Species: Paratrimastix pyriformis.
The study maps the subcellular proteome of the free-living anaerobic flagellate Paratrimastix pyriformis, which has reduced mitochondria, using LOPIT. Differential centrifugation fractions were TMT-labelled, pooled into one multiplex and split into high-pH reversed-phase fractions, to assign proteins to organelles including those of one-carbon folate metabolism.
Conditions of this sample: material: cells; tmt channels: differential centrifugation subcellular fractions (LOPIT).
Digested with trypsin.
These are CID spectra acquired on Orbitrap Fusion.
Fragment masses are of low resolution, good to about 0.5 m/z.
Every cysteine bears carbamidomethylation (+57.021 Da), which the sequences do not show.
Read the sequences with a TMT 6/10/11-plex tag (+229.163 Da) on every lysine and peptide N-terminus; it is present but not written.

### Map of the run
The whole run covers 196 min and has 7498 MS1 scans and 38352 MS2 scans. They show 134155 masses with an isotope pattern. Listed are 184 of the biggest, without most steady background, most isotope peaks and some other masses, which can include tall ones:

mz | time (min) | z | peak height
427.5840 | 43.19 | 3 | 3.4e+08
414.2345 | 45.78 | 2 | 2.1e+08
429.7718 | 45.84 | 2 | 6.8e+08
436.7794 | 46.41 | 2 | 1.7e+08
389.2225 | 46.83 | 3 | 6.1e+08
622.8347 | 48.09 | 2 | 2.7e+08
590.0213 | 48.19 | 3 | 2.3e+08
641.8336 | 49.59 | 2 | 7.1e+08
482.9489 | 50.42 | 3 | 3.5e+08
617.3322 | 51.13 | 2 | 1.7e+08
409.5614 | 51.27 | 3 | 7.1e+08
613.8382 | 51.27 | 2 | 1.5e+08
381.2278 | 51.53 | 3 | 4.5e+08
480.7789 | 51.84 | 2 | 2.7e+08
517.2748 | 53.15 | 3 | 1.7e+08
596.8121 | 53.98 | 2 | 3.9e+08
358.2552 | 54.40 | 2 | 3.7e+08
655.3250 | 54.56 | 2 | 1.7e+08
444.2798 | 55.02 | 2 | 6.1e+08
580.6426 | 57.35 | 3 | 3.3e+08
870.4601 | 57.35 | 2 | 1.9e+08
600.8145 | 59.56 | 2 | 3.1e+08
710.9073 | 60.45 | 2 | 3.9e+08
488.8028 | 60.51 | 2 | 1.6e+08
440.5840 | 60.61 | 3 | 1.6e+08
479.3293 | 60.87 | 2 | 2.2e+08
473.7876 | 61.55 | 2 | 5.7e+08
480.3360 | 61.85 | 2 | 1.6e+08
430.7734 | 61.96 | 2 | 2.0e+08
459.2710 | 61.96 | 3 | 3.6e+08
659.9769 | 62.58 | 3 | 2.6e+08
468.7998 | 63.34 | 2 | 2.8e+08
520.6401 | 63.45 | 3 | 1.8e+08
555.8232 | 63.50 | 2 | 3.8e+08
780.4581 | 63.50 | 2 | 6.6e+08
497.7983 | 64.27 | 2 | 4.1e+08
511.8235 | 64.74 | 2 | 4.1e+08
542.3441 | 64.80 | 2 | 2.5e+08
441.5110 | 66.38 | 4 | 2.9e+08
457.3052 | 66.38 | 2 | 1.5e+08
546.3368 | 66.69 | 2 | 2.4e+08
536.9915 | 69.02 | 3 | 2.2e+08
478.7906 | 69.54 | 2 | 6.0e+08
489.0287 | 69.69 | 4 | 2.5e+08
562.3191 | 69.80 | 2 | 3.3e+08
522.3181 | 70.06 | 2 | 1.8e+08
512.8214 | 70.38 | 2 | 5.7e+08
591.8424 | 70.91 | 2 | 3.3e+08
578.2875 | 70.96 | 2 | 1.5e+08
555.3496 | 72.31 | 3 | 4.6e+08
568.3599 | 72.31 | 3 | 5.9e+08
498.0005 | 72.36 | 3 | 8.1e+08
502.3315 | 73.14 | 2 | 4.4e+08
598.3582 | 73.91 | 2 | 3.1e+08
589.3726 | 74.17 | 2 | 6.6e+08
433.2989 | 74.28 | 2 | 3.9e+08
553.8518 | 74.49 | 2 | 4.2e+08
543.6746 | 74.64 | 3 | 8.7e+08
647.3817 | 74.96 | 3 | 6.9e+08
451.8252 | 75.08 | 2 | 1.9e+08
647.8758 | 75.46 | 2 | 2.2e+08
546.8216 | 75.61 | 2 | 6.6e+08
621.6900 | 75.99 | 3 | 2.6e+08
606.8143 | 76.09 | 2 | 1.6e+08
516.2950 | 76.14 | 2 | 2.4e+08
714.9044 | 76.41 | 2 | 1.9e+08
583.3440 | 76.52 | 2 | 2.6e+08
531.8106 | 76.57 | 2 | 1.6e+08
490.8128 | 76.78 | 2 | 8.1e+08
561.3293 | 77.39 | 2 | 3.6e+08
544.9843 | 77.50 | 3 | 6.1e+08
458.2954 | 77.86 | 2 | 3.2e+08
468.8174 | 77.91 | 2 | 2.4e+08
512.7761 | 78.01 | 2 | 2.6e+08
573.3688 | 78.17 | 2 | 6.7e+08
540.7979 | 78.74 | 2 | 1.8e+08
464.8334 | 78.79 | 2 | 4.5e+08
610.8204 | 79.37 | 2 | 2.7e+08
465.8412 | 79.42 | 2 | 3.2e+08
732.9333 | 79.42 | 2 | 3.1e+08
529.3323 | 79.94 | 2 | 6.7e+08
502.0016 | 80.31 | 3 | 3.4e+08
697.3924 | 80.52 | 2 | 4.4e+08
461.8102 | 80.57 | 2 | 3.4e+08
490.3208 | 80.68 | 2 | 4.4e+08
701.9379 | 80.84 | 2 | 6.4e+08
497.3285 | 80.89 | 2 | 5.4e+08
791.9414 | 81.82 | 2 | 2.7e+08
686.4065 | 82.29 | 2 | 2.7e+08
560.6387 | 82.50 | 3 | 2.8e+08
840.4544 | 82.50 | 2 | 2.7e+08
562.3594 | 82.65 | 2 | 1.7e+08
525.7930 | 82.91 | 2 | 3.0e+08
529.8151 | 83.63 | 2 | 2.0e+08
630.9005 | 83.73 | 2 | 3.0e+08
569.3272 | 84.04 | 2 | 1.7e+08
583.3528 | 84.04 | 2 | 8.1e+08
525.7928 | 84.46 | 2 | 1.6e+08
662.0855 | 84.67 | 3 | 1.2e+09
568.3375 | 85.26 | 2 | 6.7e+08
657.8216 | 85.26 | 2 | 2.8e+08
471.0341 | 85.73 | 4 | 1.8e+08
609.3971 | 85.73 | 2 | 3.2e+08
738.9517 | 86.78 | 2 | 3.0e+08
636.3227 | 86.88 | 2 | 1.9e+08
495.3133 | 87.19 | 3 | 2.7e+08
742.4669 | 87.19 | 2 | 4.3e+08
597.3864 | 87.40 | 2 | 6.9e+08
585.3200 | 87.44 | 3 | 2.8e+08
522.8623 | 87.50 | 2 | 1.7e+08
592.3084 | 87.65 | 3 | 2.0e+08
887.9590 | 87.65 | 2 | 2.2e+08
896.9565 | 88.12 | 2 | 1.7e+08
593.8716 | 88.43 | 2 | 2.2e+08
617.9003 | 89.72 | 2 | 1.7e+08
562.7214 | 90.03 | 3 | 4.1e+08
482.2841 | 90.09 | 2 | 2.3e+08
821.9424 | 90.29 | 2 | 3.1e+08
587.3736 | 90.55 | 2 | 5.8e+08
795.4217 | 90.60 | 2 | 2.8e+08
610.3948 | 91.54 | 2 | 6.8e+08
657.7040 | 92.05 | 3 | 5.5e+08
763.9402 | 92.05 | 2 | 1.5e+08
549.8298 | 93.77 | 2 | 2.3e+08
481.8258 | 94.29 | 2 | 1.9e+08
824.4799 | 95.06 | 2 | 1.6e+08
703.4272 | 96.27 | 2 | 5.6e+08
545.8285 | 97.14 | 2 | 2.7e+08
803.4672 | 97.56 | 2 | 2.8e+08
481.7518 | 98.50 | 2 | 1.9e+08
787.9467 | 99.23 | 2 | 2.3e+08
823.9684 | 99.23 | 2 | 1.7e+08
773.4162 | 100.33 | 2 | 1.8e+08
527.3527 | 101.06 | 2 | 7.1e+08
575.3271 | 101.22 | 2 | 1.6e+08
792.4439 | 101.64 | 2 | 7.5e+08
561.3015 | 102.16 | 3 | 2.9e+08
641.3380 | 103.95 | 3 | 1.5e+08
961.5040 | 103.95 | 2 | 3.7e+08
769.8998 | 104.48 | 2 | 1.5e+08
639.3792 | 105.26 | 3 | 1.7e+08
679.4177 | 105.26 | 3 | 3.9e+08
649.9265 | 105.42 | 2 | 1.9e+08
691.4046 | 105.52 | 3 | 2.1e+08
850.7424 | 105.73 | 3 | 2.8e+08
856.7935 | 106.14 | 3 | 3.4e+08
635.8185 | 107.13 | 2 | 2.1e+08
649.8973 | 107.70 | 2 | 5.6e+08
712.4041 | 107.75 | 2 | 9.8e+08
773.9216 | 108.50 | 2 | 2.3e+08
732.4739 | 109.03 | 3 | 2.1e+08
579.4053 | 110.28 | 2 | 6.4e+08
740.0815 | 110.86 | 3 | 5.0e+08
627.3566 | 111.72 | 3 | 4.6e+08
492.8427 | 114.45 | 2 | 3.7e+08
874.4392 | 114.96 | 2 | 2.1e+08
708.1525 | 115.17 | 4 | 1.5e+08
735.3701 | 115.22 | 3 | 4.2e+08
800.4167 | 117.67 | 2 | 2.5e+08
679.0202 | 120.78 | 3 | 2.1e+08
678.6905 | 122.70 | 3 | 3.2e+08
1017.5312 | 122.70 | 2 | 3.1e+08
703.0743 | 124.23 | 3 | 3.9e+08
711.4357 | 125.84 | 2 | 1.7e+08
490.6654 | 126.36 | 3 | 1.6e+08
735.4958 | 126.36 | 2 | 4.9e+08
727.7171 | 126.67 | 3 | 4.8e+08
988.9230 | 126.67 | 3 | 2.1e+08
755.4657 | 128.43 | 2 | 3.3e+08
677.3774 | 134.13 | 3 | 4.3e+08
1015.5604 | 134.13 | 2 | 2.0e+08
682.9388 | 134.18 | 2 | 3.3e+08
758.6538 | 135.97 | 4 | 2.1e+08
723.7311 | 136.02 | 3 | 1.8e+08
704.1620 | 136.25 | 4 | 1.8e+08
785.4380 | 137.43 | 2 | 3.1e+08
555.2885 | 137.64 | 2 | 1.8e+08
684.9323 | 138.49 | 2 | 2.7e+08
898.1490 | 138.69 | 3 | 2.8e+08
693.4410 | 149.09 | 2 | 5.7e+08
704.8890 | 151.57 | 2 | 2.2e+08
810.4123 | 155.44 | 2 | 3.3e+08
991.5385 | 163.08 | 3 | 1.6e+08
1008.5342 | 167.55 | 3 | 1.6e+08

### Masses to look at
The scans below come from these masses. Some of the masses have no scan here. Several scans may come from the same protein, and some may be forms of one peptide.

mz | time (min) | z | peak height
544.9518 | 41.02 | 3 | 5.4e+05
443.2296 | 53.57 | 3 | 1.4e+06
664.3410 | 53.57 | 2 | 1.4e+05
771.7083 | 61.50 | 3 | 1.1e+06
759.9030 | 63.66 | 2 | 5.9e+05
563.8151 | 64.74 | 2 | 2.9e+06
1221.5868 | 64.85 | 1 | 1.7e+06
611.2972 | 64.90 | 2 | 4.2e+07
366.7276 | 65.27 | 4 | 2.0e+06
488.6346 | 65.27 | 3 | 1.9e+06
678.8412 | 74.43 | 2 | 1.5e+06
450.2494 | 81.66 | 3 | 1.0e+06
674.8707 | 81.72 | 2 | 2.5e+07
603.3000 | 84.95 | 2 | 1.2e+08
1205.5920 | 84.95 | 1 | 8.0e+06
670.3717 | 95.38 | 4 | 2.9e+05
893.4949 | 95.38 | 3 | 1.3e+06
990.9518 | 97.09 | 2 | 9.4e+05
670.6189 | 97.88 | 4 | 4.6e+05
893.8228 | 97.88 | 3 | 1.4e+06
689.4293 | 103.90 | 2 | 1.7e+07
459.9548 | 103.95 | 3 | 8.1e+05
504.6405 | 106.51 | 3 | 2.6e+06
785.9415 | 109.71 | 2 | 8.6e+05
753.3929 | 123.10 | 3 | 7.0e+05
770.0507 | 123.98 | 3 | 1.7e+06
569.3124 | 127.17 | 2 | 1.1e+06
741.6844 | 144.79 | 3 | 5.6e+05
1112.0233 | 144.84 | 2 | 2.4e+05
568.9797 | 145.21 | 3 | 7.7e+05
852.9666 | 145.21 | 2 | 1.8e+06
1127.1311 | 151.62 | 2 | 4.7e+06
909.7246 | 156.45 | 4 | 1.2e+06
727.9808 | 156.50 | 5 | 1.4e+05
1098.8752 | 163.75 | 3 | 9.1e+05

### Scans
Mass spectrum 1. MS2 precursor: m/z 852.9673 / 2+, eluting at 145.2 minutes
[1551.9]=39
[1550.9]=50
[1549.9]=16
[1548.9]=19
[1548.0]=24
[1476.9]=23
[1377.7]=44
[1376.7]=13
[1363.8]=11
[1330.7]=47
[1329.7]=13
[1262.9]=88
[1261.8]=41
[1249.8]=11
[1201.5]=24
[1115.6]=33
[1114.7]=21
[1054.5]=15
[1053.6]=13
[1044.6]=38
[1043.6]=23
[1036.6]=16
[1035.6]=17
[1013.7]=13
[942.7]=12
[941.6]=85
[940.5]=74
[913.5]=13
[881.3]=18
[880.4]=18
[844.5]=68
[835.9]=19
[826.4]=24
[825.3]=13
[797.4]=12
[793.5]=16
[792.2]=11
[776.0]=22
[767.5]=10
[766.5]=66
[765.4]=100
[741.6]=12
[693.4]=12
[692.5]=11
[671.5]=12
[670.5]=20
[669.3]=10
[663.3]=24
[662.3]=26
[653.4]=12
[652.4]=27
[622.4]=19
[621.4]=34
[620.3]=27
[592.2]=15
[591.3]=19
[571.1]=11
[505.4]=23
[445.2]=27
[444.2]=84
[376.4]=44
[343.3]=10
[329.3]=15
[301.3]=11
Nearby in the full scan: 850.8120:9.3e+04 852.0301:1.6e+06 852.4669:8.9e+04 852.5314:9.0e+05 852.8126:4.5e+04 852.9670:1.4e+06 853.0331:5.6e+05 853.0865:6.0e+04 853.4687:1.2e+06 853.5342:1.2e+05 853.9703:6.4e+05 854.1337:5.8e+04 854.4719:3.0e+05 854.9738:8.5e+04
What it could be:
- VDFAYDLFEK: 0.99
Protein: 60S ribosomal protein L3 (PAPYR_9099, A0ABQ8UBZ4)
Ion assignments: {"y1": 376.4, "y2": 505.4, "y3": 652.4, "y4": 765.4, "y5": 880.4, "y6": 1043.6, "y7": 1114.7, "y8": 1261.8, "y9": 1376.7, "b1": 329.3, "b2": 444.2, "b3": 591.3, "b4": 662.3, "b6": 940.5, "b7": 1053.6, "b9": 1329.7, "b7-18": 1035.6, "a1": 301.3, "b2+i": 445.2, "y3+i": 653.4}

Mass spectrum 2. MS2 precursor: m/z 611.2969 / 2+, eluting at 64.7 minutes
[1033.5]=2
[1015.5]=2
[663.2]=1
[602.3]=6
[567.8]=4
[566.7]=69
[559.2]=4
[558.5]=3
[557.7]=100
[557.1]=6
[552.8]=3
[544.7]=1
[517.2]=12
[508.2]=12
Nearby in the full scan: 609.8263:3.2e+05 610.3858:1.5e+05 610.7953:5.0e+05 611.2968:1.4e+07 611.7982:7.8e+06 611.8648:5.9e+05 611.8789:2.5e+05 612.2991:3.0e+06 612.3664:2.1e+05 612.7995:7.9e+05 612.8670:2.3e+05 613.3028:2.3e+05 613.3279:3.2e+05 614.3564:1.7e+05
What it could be:
- EEAPM(+15.99)ETVA: 0.90
Protein: 60S ribosomal protein L3 (PAPYR_9099, A0ABQ8UBZ4)
Ion assignments: {"b3": 559.2, "b7": 1033.5, "b7-18": 1015.5, "prec-18^2": 602.3}

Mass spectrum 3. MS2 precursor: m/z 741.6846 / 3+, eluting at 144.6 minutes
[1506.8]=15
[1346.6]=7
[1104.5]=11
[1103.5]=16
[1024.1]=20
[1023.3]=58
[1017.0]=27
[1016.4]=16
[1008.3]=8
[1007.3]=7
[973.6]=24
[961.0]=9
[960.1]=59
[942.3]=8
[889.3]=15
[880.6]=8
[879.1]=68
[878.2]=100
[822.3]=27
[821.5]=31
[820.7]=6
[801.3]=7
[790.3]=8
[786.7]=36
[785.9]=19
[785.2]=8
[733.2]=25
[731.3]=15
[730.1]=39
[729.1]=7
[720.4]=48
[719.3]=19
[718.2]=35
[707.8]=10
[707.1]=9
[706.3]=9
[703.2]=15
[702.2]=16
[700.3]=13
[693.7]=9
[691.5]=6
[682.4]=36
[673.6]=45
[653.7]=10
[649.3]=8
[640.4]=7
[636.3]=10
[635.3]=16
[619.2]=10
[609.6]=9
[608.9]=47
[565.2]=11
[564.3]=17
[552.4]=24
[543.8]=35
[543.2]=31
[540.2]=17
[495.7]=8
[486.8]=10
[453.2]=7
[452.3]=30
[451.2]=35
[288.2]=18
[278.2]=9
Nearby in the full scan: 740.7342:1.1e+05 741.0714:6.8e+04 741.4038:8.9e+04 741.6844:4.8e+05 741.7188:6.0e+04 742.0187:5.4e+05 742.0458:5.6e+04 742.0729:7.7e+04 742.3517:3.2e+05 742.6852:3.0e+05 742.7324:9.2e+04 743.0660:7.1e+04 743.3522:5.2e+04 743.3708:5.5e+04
What it could be:
- EACEAVTILECPPM(+15.99)VVC: 0.90
Protein: 60S ribosomal protein L3 (PAPYR_9099, A0ABQ8UBZ4)
Ion assignments: {"y2": 278.2, "y6": 718.2, "y7": 878.2, "y8": 1007.3, "b5": 790.3, "b6": 889.3, "b8": 1103.5, "b8^2": 552.4, "b9^2": 608.9, "b10^2": 673.6, "b15^2": 973.6, "b16^2": 1023.3, "y6-18": 700.3, "b8-18^2": 543.2, "y7+i": 879.1, "b8+i": 1104.5}

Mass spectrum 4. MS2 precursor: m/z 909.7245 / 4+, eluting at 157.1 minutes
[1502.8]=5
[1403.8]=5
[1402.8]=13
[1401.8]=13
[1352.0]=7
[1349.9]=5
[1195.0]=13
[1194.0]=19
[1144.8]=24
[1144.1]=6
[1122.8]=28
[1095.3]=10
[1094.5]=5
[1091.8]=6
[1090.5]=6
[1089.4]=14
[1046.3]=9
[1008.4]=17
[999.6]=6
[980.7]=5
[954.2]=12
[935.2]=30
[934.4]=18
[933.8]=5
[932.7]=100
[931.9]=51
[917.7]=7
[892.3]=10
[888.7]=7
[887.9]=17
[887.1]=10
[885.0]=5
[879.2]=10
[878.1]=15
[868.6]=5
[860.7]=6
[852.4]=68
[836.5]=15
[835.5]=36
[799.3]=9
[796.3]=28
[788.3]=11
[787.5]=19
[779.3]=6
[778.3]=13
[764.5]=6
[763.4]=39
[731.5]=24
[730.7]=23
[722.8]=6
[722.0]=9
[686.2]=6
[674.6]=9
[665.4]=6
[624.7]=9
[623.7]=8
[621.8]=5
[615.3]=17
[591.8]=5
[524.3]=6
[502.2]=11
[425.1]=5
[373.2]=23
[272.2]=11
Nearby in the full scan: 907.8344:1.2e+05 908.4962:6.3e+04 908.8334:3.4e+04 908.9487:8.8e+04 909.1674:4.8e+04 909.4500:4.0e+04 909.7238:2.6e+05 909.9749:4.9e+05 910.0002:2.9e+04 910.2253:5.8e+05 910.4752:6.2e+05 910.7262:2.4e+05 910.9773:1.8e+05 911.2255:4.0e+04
What it could be:
- KEACEAVTILECPPMVVCGVVGYIETPR: 0.99
Protein: 60S ribosomal protein L3 (PAPYR_9099, A0ABQ8UBZ4)
Ion assignments: {"y2": 272.2, "y3": 373.2, "y4": 502.2, "y5": 615.3, "y6": 778.3, "y7": 835.5, "y8": 934.4, "y16^2": 887.9, "b3": 787.5, "b7^2": 623.7, "b8^2": 674.6, "b11^2": 852.4, "b12^2": 931.9, "b13^2": 980.7, "b15^2": 1094.5, "b16^2": 1144.1, "b17^2": 1194.0, "y6+i": 779.3, "b3+i": 788.3, "y7+i": 836.5}

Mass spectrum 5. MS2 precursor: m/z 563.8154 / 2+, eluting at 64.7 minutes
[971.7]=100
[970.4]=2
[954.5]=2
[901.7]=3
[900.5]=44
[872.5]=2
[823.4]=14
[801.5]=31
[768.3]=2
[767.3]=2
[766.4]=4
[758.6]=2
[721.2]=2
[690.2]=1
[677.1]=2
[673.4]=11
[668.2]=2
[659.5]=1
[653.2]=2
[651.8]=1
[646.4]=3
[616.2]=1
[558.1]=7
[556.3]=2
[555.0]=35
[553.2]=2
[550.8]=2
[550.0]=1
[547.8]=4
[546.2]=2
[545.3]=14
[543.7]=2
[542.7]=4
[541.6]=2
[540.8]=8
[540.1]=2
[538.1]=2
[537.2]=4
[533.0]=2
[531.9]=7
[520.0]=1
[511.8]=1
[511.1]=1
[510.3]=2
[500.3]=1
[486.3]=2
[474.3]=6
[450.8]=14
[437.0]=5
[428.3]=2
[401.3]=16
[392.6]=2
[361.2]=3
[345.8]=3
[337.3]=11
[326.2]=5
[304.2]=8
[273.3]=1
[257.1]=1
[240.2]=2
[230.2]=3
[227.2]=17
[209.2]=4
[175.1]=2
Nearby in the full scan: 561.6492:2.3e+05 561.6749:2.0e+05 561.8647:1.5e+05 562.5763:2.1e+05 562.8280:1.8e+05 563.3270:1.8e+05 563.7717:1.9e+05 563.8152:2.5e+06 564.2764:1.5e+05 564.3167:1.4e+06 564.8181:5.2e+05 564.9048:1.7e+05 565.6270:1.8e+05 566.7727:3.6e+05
What it could be:
- MLAQQVAH: 0.99
Protein: Exosome complex uclease (PAPYR_3478, A0ABQ8UMN3)
Ion assignments: {"y2": 227.2, "y3": 326.2, "y7": 766.4, "b1": 361.2, "b2": 474.3, "b3": 545.3, "b4": 673.4, "b5": 801.5, "b6": 900.5, "b7": 971.7, "prec-18^2": 555.0, "b3+i": 546.2, "y7+i": 767.3}

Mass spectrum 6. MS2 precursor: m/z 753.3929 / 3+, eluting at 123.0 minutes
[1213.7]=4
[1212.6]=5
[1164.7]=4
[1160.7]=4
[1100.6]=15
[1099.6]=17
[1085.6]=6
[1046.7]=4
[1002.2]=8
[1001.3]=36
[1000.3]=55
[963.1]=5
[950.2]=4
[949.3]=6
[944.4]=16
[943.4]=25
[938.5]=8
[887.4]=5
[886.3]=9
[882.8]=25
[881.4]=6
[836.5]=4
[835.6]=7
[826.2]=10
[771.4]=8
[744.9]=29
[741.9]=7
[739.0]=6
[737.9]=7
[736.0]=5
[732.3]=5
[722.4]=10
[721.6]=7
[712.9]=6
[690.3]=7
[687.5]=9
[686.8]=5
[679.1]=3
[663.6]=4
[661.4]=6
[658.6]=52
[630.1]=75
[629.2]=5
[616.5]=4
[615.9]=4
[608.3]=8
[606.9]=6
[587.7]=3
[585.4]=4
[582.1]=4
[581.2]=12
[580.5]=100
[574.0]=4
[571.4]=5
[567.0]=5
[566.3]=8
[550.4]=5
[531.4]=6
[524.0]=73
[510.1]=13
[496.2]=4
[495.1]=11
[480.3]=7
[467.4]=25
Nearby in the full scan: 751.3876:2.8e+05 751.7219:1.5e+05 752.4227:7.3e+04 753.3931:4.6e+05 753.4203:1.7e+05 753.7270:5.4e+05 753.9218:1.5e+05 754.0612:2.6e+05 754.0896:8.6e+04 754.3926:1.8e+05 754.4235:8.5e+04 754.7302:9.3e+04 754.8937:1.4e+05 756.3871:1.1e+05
What it could be:
- LHPLNELLVGGDYLCCR: 0.99
Protein: KIF-binding protein (PAPYR_6610, A0ABQ8UET0)
Ion assignments: {"y3": 495.1, "y4": 608.3, "y5": 771.4, "y6": 886.3, "y7": 943.4, "y8": 1000.3, "y9": 1099.6, "y9^2": 550.4, "y10": 1212.6, "y10^2": 606.9, "b2": 480.3, "b4": 690.3, "b6^2": 467.4, "b7": 1046.7, "b7^2": 524.0, "b8^2": 580.5, "b9^2": 630.1, "b10^2": 658.6, "b12^2": 744.9, "b13^2": 826.2, "b14^2": 882.8, "y3+i": 496.2, "y6+i": 887.4, "y7+i": 944.4, "y8+i": 1001.3, "y9+i": 1100.6, "y10+i": 1213.7}

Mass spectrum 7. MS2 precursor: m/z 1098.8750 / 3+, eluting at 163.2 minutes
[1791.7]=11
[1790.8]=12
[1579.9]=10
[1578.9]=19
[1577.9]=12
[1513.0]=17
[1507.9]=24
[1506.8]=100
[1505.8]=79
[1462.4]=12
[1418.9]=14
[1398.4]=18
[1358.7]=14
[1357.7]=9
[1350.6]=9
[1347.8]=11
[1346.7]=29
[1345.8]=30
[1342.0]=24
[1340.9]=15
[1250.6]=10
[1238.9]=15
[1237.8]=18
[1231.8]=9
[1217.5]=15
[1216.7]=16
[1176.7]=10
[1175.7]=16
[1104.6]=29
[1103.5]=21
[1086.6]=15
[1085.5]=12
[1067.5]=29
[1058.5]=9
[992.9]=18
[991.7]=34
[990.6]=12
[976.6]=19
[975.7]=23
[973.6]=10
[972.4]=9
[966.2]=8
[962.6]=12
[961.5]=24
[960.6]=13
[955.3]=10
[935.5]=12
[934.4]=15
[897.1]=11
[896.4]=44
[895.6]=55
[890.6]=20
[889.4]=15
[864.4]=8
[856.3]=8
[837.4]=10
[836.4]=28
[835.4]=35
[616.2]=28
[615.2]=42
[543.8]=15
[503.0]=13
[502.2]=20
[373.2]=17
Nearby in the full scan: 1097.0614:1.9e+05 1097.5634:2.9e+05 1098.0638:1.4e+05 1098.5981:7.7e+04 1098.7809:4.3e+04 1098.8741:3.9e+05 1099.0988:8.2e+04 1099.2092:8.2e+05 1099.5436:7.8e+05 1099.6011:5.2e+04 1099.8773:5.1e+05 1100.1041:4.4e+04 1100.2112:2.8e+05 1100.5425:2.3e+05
Against scan 3, this peptide measures about 1071.57 Da heavier. Shared peaks include scan 3's b6, b8 and b15^2.
What it could be:
- EACEAVTILECPPM(+15.99)VVCGVVGYIETPR: 0.90
Protein: 60S ribosomal protein L3 (PAPYR_9099, A0ABQ8UBZ4)
Ion assignments: {"y3": 373.2, "y4": 502.2, "y5": 615.2, "y7": 835.4, "y8": 934.4, "y11": 1250.6, "y16^2": 895.6, "y17^2": 975.7, "b6": 889.4, "b7": 990.6, "b8": 1103.5, "b9": 1216.7, "b10": 1345.8, "b11": 1505.8, "b15^2": 973.6, "b22^2": 1340.9, "b7-18": 972.4, "b8-18": 1085.5, "b9+i": 1217.5, "b10+i": 1346.7}

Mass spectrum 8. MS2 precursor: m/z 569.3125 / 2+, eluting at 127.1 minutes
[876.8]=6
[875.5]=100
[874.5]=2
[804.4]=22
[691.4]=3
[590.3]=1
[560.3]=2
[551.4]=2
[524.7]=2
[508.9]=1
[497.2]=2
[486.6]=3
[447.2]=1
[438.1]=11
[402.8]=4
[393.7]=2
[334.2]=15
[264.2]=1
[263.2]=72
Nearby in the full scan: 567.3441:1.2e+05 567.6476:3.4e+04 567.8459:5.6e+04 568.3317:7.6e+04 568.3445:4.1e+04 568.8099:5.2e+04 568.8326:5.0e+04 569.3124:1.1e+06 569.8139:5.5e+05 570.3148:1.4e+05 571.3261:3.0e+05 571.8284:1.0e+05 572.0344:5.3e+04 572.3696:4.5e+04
What it could be:
- CTVTIAPF: 0.99
Protein: Exosome complex uclease (PAPYR_3478, A0ABQ8UMN3)
Ion assignments: {"y2": 263.2, "y3": 334.2, "y4": 447.2, "b3": 590.3, "b4": 691.4, "b5": 804.4, "b6": 875.5, "prec-18^2": 560.3}

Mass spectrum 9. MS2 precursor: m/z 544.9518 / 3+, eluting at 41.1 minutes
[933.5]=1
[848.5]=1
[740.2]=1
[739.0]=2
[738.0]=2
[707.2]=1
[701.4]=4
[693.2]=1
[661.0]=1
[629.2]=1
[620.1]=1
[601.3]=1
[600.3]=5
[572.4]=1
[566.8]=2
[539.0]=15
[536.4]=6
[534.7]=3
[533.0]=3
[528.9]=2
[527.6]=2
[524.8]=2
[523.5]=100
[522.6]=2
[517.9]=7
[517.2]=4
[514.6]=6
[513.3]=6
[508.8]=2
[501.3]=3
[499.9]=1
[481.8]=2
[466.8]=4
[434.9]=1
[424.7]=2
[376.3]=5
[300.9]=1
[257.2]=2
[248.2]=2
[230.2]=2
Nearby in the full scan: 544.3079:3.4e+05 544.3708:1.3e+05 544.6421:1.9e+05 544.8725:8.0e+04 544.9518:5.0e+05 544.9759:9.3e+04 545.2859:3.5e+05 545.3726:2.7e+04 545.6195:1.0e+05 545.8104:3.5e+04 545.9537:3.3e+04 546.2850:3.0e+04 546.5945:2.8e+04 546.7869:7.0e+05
What it could be:
- GVDAEM(+15.99)NASHK: 0.99
Protein: Exosome complex uclease (PAPYR_3478, A0ABQ8UMN3)
Ion assignments: {"y1": 376.3, "y2": 513.3, "y2^2": 257.2, "y3": 600.3, "y6^2": 466.8, "b3": 501.3, "b5": 701.4, "b8^2": 517.2, "prec-18^3": 539.0, "y3+i": 601.3}

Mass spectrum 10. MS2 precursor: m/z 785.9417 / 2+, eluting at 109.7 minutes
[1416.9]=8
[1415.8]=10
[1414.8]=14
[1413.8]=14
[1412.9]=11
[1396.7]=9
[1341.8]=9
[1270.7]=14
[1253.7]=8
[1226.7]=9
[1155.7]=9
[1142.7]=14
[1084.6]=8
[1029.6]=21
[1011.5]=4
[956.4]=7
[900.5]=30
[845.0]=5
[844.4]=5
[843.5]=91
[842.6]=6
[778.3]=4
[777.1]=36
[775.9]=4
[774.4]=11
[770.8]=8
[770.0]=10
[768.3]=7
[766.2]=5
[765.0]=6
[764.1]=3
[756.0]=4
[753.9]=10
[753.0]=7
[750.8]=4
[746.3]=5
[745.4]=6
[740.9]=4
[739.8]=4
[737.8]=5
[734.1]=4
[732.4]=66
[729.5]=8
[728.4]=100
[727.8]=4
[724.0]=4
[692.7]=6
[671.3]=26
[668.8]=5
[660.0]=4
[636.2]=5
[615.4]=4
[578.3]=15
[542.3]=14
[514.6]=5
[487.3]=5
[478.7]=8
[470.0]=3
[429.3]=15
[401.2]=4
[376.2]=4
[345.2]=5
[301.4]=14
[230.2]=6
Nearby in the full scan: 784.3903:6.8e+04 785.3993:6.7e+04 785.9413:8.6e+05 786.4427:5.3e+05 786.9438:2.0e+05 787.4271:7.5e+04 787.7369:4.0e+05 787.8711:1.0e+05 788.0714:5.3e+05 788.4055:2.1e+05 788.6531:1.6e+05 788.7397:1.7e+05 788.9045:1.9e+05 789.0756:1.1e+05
What it could be:
- AQLEGDLQAALGR: 0.99
Protein: Kinesin motor domain-containing protein (PAPYR_3256, A0ABQ8UP61)
Ion assignments: {"y3": 345.2, "y5": 487.3, "y6": 615.4, "y8": 843.5, "y9": 900.5, "y10": 1029.6, "y11": 1142.7, "y12": 1270.7, "b1": 301.4, "b2": 429.3, "b3": 542.3, "b4": 671.3, "b8": 1084.6, "b9": 1155.7, "b10": 1226.7, "b12": 1396.7, "y10-18": 1011.5, "y12-17": 1253.7, "a2": 401.2, "y7 or b5": 728.4, "prec-18^2": 777.1, "y8+i": 844.4}

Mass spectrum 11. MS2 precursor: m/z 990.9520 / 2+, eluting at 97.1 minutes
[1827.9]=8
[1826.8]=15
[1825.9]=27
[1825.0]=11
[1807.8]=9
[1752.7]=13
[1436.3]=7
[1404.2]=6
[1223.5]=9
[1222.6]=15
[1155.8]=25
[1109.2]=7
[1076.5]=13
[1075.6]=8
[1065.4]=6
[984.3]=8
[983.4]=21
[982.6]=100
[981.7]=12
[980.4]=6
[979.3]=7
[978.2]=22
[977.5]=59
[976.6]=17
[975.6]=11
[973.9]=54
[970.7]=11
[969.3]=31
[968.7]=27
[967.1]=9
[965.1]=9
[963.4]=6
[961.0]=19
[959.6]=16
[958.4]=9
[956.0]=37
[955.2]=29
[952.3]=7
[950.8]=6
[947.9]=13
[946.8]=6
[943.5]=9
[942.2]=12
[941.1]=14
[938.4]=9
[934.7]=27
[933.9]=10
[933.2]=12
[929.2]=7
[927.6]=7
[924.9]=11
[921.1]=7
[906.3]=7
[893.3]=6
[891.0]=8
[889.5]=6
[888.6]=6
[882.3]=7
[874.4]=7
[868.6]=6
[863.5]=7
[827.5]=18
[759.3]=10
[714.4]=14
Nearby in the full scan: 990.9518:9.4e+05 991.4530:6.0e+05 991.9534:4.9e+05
What it could be: no peptide assigned

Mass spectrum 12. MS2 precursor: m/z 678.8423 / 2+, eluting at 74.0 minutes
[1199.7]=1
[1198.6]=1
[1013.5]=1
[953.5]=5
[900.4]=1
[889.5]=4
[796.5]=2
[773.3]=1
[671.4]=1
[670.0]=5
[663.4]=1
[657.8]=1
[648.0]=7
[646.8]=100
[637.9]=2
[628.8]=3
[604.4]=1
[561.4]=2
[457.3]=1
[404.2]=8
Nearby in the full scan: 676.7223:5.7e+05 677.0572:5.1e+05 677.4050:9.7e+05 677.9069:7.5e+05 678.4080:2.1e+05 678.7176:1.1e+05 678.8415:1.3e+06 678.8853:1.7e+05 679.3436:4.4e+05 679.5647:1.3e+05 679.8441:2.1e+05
What it could be:
- SSATFCIDAR: 0.30
Protein: Uncharacterized protein (PAPYR_6727, A0ABQ8UK83), if the peptide is right
Ion assignments: {"y8": 953.5, "b2": 404.2, "prec-18^2": 670.0}

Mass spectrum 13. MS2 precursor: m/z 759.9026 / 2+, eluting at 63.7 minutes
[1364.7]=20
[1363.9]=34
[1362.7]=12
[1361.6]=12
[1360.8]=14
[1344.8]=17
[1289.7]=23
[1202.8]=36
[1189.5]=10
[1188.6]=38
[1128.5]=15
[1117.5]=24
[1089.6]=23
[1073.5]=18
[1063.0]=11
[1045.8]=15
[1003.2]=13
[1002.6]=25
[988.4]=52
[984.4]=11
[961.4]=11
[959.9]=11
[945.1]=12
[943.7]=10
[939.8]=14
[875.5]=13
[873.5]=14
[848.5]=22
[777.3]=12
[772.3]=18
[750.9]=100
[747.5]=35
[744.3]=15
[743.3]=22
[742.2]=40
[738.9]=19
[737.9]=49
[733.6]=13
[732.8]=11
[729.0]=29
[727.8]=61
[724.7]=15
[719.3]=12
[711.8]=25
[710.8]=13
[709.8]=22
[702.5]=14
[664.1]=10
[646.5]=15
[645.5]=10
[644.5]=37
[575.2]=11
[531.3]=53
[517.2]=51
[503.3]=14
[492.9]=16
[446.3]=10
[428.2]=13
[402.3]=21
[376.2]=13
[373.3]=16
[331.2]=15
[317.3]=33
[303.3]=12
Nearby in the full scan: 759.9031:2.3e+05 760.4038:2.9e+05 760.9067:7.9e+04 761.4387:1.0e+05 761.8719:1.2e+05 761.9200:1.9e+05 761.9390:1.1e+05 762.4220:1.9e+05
What it could be:
- TAELQTEAEAAR: 0.99
Protein: Uncharacterized protein (PAPYR_6727, A0ABQ8UK83)
Ion assignments: {"y3": 317.3, "y4": 446.3, "y5": 517.2, "y7": 747.5, "y8": 875.5, "y9": 988.4, "y10": 1117.5, "y11": 1188.6, "b1": 331.2, "b2": 402.3, "b3": 531.3, "b4": 644.5, "b6": 873.5, "b7": 1002.6, "b8": 1073.5, "b9": 1202.8, "b11": 1344.8, "y4-18": 428.2, "b7-18": 984.4, "a1": 303.3, "a3": 503.3, "prec-18^2": 750.9, "b4+i": 645.5, "y11+i": 1189.5}

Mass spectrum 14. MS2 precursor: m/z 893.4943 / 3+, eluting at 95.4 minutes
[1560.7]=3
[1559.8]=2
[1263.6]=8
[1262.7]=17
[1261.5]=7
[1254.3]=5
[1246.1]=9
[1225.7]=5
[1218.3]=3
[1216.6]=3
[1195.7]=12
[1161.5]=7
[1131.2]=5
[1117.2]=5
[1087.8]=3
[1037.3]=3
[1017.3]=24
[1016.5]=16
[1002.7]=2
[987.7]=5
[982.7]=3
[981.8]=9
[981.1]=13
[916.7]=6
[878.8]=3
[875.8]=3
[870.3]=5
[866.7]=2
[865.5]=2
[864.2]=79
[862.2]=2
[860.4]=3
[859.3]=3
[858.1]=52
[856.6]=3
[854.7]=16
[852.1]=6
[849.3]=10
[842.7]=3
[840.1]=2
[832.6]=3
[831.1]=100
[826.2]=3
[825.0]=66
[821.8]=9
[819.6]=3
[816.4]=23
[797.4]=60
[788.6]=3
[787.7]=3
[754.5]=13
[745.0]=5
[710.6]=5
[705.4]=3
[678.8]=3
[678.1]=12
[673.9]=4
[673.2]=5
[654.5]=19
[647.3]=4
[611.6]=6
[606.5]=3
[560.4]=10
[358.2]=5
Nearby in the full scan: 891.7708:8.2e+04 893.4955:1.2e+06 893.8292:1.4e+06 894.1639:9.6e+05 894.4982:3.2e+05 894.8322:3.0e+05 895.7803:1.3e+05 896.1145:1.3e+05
What it could be:
- QFTVGKPEKEEAPMETVA: 0.90
Protein: 60S ribosomal protein L3 (PAPYR_9099, A0ABQ8UBZ4)
Ion assignments: {"y6": 647.3, "y12": 1559.8, "y14^2": 987.7, "y15^2": 1037.3, "y16^2": 1087.8, "y17^2": 1161.5, "b1": 358.2, "b3": 606.5, "b4": 705.4, "b6^2": 560.4, "b7": 1216.6, "b9^2": 852.1, "b10^2": 916.7, "b11^2": 981.1, "b11^3": 654.5, "b12^2": 1016.5, "b12^3": 678.1, "b14^3": 754.5, "b15^3": 797.4, "b16^2": 1246.1, "b16^3": 831.1, "b17^3": 864.2, "b16-18^3": 825.0, "y12+i": 1560.7}

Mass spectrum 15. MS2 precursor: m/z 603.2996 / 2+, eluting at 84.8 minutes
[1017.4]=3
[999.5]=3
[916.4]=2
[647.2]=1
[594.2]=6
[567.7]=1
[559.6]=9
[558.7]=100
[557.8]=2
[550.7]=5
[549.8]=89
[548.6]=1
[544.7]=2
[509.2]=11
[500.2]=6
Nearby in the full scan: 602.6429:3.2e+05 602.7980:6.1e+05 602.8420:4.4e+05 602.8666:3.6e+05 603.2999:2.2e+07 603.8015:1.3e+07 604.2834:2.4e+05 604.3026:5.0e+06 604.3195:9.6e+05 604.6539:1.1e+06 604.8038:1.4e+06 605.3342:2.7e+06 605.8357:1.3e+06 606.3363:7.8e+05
What it could be:
- EEAPMETVA: 0.90
Protein: 60S ribosomal protein L3 (PAPYR_9099, A0ABQ8UBZ4)
Ion assignments: {"b6": 916.4, "b7": 1017.4, "b7-18": 999.5, "prec-18^2": 594.2}

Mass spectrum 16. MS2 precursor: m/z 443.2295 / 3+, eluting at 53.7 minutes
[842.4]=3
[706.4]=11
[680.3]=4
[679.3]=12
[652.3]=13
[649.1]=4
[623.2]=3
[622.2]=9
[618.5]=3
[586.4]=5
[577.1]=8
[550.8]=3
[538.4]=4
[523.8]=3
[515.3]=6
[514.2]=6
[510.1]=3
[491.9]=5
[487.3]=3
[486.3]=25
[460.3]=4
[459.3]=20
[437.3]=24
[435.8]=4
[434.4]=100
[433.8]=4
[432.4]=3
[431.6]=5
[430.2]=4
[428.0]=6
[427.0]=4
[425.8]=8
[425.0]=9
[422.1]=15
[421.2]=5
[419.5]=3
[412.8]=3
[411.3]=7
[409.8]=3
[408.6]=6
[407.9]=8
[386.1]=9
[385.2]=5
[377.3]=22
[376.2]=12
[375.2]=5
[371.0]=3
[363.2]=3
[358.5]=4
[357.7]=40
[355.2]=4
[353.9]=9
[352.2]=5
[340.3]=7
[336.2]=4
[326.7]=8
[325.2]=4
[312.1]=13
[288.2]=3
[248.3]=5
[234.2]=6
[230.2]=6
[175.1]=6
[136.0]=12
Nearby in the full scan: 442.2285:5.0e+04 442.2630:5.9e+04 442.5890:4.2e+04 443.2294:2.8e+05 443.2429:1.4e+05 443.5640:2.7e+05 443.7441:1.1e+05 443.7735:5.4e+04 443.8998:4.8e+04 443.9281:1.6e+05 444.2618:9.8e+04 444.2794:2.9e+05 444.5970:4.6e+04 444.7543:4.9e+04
What it could be:
- AGQYGYFHR: 0.99
Protein: 60S ribosomal protein L3 (PAPYR_9099, A0ABQ8UBZ4)
Ion assignments: {"y1": 175.1, "y3": 459.3, "y4": 622.2, "y5": 679.3, "y6": 842.4, "y6^2": 422.1, "y8^2": 514.2, "b3": 486.3, "b4^2": 325.2, "b5": 706.4, "b5^2": 353.9, "b8^2": 577.1, "y2 or y4^2": 312.1, "prec-18^3": 437.3, "immonium Y": 136.0, "y3+i": 460.3, "b3+i": 487.3, "y4+i": 623.2, "y5+i": 680.3}

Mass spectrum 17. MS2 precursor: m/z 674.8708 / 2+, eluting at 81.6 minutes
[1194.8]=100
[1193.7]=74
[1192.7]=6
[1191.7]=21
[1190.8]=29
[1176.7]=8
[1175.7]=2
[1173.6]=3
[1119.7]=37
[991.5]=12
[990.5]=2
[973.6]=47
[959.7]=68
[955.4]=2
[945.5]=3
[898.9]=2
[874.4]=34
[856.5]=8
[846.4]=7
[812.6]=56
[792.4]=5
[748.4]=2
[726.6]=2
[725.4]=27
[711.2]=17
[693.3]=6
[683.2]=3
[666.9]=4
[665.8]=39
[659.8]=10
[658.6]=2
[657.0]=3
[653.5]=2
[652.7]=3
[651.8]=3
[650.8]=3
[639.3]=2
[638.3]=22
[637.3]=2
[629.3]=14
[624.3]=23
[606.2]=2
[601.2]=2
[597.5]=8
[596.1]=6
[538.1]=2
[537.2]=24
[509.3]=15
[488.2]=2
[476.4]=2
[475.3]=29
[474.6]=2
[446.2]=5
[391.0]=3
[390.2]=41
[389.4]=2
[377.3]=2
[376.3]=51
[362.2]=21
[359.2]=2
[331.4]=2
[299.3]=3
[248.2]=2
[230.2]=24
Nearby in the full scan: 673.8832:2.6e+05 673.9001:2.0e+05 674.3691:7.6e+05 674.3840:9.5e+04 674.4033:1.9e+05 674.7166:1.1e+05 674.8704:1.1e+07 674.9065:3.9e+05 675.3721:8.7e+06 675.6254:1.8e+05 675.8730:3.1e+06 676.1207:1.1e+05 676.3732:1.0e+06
What it could be:
- CFSSYVK: 0.99
Protein: 60S ribosomal protein L3 (PAPYR_9099, A0ABQ8UBZ4)
Ion assignments: {"y1": 376.3, "y2": 475.3, "y3": 638.3, "y4": 725.4, "y5": 812.6, "y6": 959.7, "b1": 390.2, "b2": 537.2, "b3": 624.3, "b4": 711.2, "b5": 874.4, "b6": 973.6, "y1-17": 359.2, "b3-18": 606.2, "b4-18": 693.3, "b5-18": 856.5, "b6-18": 955.4, "a1": 362.2, "a2": 509.3, "a5": 846.4, "a6": 945.5, "prec-18^2": 665.8, "y1+i": 377.3, "y2+i": 476.4, "b2+i": 538.1, "y3+i": 639.3, "y4+i": 726.6}

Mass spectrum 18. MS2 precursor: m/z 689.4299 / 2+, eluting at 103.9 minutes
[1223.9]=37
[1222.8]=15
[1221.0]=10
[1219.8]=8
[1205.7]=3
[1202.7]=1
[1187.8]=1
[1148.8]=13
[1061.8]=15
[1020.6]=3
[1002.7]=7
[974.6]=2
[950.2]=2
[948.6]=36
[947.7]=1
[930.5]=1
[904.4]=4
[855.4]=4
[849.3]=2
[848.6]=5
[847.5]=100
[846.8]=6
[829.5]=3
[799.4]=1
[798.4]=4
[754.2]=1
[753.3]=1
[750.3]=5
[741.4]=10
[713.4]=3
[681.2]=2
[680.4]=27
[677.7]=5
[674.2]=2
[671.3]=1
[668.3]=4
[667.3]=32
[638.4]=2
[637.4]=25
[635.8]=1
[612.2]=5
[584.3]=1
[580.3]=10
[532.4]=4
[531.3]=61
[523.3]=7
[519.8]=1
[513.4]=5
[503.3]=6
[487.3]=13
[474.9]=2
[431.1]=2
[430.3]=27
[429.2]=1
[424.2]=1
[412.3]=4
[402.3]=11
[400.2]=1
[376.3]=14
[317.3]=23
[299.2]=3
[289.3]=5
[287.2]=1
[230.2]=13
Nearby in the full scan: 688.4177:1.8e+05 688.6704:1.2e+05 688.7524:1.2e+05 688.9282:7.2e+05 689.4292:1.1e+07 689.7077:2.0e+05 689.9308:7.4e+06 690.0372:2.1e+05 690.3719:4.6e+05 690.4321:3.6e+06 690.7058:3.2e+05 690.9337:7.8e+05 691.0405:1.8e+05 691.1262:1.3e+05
What it could be:
- SITPLGGFK: 0.99
Protein: 60S ribosomal protein L3 (PAPYR_9099, A0ABQ8UBZ4)
Ion assignments: {"y1": 376.3, "y2": 523.3, "y3": 580.3, "y4": 637.4, "y5": 750.3, "y6": 847.5, "y7": 948.6, "y7^2": 474.9, "y8": 1061.8, "b1": 317.3, "b2": 430.3, "b3": 531.3, "b5": 741.4, "b6": 798.4, "b7": 855.4, "b8": 1002.7, "y6-18": 829.5, "b2-18": 412.3, "b3-18": 513.4, "a1": 289.3, "a2": 402.3, "a3": 503.3, "a5": 713.4, "a8": 974.6, "prec-18^2": 680.4, "b2+i": 431.1, "b3+i": 532.4, "y4+i": 638.4, "b6+i": 799.4, "y6+i": 848.6}

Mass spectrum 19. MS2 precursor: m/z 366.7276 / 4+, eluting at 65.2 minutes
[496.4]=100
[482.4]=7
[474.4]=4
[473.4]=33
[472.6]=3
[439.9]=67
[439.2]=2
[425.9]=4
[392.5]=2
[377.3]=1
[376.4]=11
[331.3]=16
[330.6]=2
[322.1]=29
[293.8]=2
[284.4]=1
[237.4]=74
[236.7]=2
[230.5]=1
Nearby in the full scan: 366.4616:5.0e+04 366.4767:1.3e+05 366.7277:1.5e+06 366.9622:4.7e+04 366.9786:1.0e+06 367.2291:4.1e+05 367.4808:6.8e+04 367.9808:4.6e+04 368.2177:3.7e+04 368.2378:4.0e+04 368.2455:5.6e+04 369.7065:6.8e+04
What it could be:
- HGHLGFLPK: 0.90
Protein: 60S ribosomal protein L3 (PAPYR_9099, A0ABQ8UBZ4)
Ion assignments: {"y1": 376.4, "y2": 473.4, "y2^2": 237.4, "b6^2": 439.9, "b7^2": 496.4, "b7^3": 331.3, "y1+i": 377.3, "y2+i": 474.4}

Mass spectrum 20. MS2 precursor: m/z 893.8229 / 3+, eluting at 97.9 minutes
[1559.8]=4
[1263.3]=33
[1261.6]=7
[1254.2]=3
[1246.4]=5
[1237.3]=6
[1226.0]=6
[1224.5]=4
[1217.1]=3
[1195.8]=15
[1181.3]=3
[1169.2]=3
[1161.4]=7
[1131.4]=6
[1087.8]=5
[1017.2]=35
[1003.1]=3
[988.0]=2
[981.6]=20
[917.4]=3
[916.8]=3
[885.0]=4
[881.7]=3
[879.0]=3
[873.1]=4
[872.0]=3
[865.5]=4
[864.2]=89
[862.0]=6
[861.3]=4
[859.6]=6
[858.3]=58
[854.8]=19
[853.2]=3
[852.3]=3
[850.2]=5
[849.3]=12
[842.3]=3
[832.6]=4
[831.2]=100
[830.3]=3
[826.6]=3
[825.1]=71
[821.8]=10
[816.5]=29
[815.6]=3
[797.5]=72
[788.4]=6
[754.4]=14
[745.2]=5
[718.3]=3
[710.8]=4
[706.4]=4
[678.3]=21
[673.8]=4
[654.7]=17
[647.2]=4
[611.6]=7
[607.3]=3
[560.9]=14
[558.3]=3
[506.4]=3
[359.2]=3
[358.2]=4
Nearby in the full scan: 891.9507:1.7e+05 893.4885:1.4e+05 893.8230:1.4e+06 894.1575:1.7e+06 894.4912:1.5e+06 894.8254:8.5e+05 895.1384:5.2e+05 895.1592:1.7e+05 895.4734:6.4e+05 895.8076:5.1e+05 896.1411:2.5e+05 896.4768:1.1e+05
Compared with scan 14, this peptide measures about 0.99 Da heavier. Recurring here: that scan's b15^3, b16^2, b16^3, b17^3, y6, y12, y16^2 and y17^2.
What it could be:
- Q(+0.98)FTVGKPEKEEAPMETVA: 0.85
Protein: 60S ribosomal protein L3 (PAPYR_9099, A0ABQ8UBZ4)
Ion assignments: {"y6": 647.2, "y7": 718.3, "y12": 1559.8, "y16^2": 1087.8, "y17^2": 1161.4, "b2": 506.4, "b3": 607.3, "b4": 706.4, "b6^2": 560.9, "b11^2": 981.6, "b11^3": 654.7, "b12^2": 1017.2, "b14^2": 1131.4, "b14^3": 754.4, "b15^2": 1195.8, "b15^3": 797.5, "b16^2": 1246.4, "b16^3": 831.2, "b17^3": 864.2, "a4 or b12^3": 678.3}

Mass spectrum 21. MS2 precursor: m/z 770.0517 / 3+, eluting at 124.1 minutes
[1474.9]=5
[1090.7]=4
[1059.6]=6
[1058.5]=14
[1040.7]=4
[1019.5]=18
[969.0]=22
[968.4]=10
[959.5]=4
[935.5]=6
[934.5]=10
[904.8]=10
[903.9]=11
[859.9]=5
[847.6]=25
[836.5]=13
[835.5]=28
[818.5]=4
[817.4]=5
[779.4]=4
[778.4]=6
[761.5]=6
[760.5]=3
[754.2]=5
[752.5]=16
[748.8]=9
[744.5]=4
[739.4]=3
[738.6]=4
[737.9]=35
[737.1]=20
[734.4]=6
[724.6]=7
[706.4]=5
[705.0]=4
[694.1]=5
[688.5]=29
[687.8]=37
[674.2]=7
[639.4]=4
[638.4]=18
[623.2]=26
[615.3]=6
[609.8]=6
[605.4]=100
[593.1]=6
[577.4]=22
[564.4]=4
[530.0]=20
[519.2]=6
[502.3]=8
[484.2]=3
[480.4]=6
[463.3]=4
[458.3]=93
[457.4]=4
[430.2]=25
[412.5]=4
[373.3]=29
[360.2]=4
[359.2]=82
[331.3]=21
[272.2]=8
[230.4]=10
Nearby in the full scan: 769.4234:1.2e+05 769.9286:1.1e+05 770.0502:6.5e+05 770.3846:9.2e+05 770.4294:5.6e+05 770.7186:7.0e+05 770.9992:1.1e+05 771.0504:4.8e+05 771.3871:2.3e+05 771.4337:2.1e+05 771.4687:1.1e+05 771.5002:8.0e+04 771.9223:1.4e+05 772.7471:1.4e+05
Against scan 7, the neutral mass is about 986.47 Da lighter. The peaks in common include that scan's y3, y4, y5, y7 and y8. Moved by the same mass: scan 7's b10 to 359.2 (b1 here), b11 to 519.2 (b2 here).
What it could be:
- ECPPM(+15.99)VVCGVVGYIETPR: 0.99
Protein: 60S ribosomal protein L3 (PAPYR_9099, A0ABQ8UBZ4)
Ion assignments: {"y2": 272.2, "y3": 373.3, "y4": 502.3, "y5": 615.3, "y6": 778.4, "y7": 835.5, "y8": 934.5, "y10": 1090.7, "b1": 359.2, "b2": 519.2, "b7": 1058.5, "b7^2": 530.0, "b9^2": 638.4, "b10^2": 687.8, "b14^2": 903.9, "b15^2": 968.4, "y4-18": 484.2, "y6-18": 760.5, "y6-17": 761.5, "y7-18": 817.4, "b7-18": 1040.7, "a1": 331.3, "b1+i": 360.2, "y7+i": 836.5, "y8+i": 935.5, "b7+i": 1059.6}

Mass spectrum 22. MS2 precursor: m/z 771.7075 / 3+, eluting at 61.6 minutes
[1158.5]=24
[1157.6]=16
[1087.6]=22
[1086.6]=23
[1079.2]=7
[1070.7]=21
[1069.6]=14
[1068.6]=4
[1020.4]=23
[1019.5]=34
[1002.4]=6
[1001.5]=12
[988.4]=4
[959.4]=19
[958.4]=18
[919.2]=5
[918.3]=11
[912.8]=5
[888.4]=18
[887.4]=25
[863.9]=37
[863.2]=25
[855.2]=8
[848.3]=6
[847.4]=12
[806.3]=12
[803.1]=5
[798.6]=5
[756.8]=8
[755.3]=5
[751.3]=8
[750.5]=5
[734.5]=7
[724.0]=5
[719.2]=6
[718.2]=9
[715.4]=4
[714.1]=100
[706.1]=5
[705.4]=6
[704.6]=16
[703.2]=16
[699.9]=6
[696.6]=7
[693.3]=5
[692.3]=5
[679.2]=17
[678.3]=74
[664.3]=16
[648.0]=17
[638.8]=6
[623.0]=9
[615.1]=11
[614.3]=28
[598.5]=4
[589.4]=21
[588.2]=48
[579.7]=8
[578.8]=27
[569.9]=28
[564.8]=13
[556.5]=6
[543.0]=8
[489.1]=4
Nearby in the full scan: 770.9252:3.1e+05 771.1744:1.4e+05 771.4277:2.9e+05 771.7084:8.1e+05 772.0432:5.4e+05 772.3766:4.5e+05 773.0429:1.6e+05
What it could be:
- ACQEEATHAQALADVQGER: 0.99
Protein: Kinesin motor domain-containing protein (PAPYR_3256, A0ABQ8UP61)
Ion assignments: {"y4": 489.1, "y5": 588.2, "y6": 703.2, "y8": 887.4, "y9": 958.4, "y10": 1086.6, "y11": 1157.6, "y12^2": 648.0, "y15^2": 798.6, "b4": 718.2, "b5": 847.4, "b7": 1019.5, "b8^2": 578.8, "b9^2": 614.3, "b10^2": 678.3, "b11^2": 714.1, "y10-17": 1069.6, "b7-18": 1001.5, "y16^2 or b14^2": 863.2, "y5+i": 589.4, "b4+i": 719.2, "b5+i": 848.3, "y8+i": 888.4, "b7+i": 1020.4}

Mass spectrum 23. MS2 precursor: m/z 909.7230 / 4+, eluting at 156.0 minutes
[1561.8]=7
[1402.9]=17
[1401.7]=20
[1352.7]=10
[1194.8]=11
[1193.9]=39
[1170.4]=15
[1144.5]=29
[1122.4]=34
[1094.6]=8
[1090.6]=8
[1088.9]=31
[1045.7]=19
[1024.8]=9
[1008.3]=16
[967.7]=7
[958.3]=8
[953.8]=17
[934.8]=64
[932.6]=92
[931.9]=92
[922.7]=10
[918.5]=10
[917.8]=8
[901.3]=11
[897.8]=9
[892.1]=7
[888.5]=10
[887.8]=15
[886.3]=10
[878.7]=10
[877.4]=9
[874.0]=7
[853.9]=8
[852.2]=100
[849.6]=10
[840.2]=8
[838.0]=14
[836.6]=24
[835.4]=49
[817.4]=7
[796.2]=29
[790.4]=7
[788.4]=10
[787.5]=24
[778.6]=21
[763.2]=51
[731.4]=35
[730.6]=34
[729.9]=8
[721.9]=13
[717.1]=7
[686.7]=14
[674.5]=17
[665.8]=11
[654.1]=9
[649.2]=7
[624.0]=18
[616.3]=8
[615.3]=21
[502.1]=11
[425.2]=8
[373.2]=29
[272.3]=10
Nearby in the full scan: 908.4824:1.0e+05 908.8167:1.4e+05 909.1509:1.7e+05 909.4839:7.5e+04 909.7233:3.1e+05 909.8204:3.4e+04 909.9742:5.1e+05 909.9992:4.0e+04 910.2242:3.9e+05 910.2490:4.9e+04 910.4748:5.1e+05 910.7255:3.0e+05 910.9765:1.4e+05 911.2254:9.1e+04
Same precursor as scan 4. Recurring here: scan 4's b16^2, b17^2, y2, y3, y4, y5, y7 and y16^2.
What it could be:
- KEACEAVTILECPPMVVCGVVGYIETPR: 0.99
Protein: 60S ribosomal protein L3 (PAPYR_9099, A0ABQ8UBZ4)
Ion assignments: {"y2": 272.3, "y3": 373.2, "y4": 502.1, "y5": 615.3, "y7": 835.4, "y10": 1090.6, "y14^2": 790.4, "y16^2": 887.8, "y17^2": 967.7, "y19^2": 1088.9, "b3": 787.5, "b7^2": 624.0, "b8^2": 674.5, "b9^2": 731.4, "b11^2": 852.2, "b12^2": 931.9, "b15^2": 1094.6, "b16^2": 1144.5, "b17^2": 1193.9, "b21^2": 1401.7, "y7-18": 817.4, "y14-18": 1561.8, "y16-18^2": 878.7, "y5+i": 616.3, "b3+i": 788.4}

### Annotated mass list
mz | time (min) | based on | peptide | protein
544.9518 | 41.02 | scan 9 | GVDAEM(+15.99)NASHK | Exosome complex uclease (A0ABQ8UMN3)
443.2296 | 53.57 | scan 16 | AGQYGYFHR | 60S ribosomal protein L3 (A0ABQ8UBZ4)
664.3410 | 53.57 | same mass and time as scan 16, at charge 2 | AGQYGYFHR | 60S ribosomal protein L3 (A0ABQ8UBZ4)
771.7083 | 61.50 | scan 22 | ACQEEATHAQALADVQGER | Kinesin motor domain-containing protein (A0ABQ8UP61)
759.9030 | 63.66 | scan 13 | TAELQTEAEAAR | Uncharacterized protein (A0ABQ8UK83)
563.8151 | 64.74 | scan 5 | MLAQQVAH | Exosome complex uclease (A0ABQ8UMN3)
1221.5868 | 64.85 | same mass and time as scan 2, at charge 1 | EEAPM(+15.99)ETVA | 60S ribosomal protein L3 (A0ABQ8UBZ4)
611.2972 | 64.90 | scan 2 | EEAPM(+15.99)ETVA | 60S ribosomal protein L3 (A0ABQ8UBZ4)
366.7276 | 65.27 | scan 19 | HGHLGFLPK | 60S ribosomal protein L3 (A0ABQ8UBZ4)
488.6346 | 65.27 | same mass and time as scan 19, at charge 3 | HGHLGFLPK | 60S ribosomal protein L3 (A0ABQ8UBZ4)
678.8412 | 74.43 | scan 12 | SSATFCIDAR (only a guess) | Uncharacterized protein (A0ABQ8UK83), if the peptide is right
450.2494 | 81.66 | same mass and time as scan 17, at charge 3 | CFSSYVK | 60S ribosomal protein L3 (A0ABQ8UBZ4)
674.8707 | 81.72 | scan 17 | CFSSYVK | 60S ribosomal protein L3 (A0ABQ8UBZ4)
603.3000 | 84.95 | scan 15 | EEAPMETVA | 60S ribosomal protein L3 (A0ABQ8UBZ4)
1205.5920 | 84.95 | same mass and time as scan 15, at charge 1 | EEAPMETVA | 60S ribosomal protein L3 (A0ABQ8UBZ4)
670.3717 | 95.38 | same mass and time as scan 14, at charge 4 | QFTVGKPEKEEAPMETVA | 60S ribosomal protein L3 (A0ABQ8UBZ4)
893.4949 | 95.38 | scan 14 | QFTVGKPEKEEAPMETVA | 60S ribosomal protein L3 (A0ABQ8UBZ4)
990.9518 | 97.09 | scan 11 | unknown | -
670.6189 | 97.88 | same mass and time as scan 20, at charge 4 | Q(+0.98)FTVGKPEKEEAPMETVA | 60S ribosomal protein L3 (A0ABQ8UBZ4)
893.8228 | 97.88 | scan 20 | Q(+0.98)FTVGKPEKEEAPMETVA | 60S ribosomal protein L3 (A0ABQ8UBZ4)
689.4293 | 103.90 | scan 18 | SITPLGGFK | 60S ribosomal protein L3 (A0ABQ8UBZ4)
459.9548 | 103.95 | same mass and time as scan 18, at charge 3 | SITPLGGFK | 60S ribosomal protein L3 (A0ABQ8UBZ4)
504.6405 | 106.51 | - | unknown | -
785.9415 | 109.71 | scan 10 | AQLEGDLQAALGR | Kinesin motor domain-containing protein (A0ABQ8UP61)
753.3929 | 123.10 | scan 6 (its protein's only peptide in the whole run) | LHPLNELLVGGDYLCCR | KIF-binding protein (A0ABQ8UET0) (rests on one peptide)
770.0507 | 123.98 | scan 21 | ECPPM(+15.99)VVCGVVGYIETPR | 60S ribosomal protein L3 (A0ABQ8UBZ4)
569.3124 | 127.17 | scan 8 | CTVTIAPF | Exosome complex uclease (A0ABQ8UMN3)
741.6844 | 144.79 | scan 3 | EACEAVTILECPPM(+15.99)VVC | 60S ribosomal protein L3 (A0ABQ8UBZ4)
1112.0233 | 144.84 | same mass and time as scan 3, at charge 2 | EACEAVTILECPPM(+15.99)VVC | 60S ribosomal protein L3 (A0ABQ8UBZ4)
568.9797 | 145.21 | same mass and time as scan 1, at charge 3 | VDFAYDLFEK | 60S ribosomal protein L3 (A0ABQ8UBZ4)
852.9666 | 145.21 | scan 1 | VDFAYDLFEK | 60S ribosomal protein L3 (A0ABQ8UBZ4)
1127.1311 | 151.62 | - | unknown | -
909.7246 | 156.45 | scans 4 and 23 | KEACEAVTILECPPMVVCGVVGYIETPR | 60S ribosomal protein L3 (A0ABQ8UBZ4)
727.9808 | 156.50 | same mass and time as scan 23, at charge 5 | KEACEAVTILECPPMVVCGVVGYIETPR | 60S ribosomal protein L3 (A0ABQ8UBZ4)
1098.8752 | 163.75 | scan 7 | EACEAVTILECPPM(+15.99)VVCGVVGYIETPR | 60S ribosomal protein L3 (A0ABQ8UBZ4)

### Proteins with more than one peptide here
- Scans 1, 2, 3, 4, 7, 14, 15, 16, 17, 18, 19, 20, 21 and 23: 11 peptides of 60S ribosomal protein L3 (PAPYR_9099, A0ABQ8UBZ4). These scans cover residues 11-19, 68-95, 127-133, 187-196, 262-270, 300-308 and 373-390 of its 390 residues.
- Scans 5, 8 and 9: 3 peptides of Exosome complex uclease (PAPYR_3478, A0ABQ8UMN3). These scans cover residues 70-77, 82-92 and 103-110 of its 385 residues.
- Scans 10 and 22: 2 peptides of Kinesin motor domain-containing protein (PAPYR_3256, A0ABQ8UP61). These scans cover residues 347-365 and 447-459 of its 1258 residues.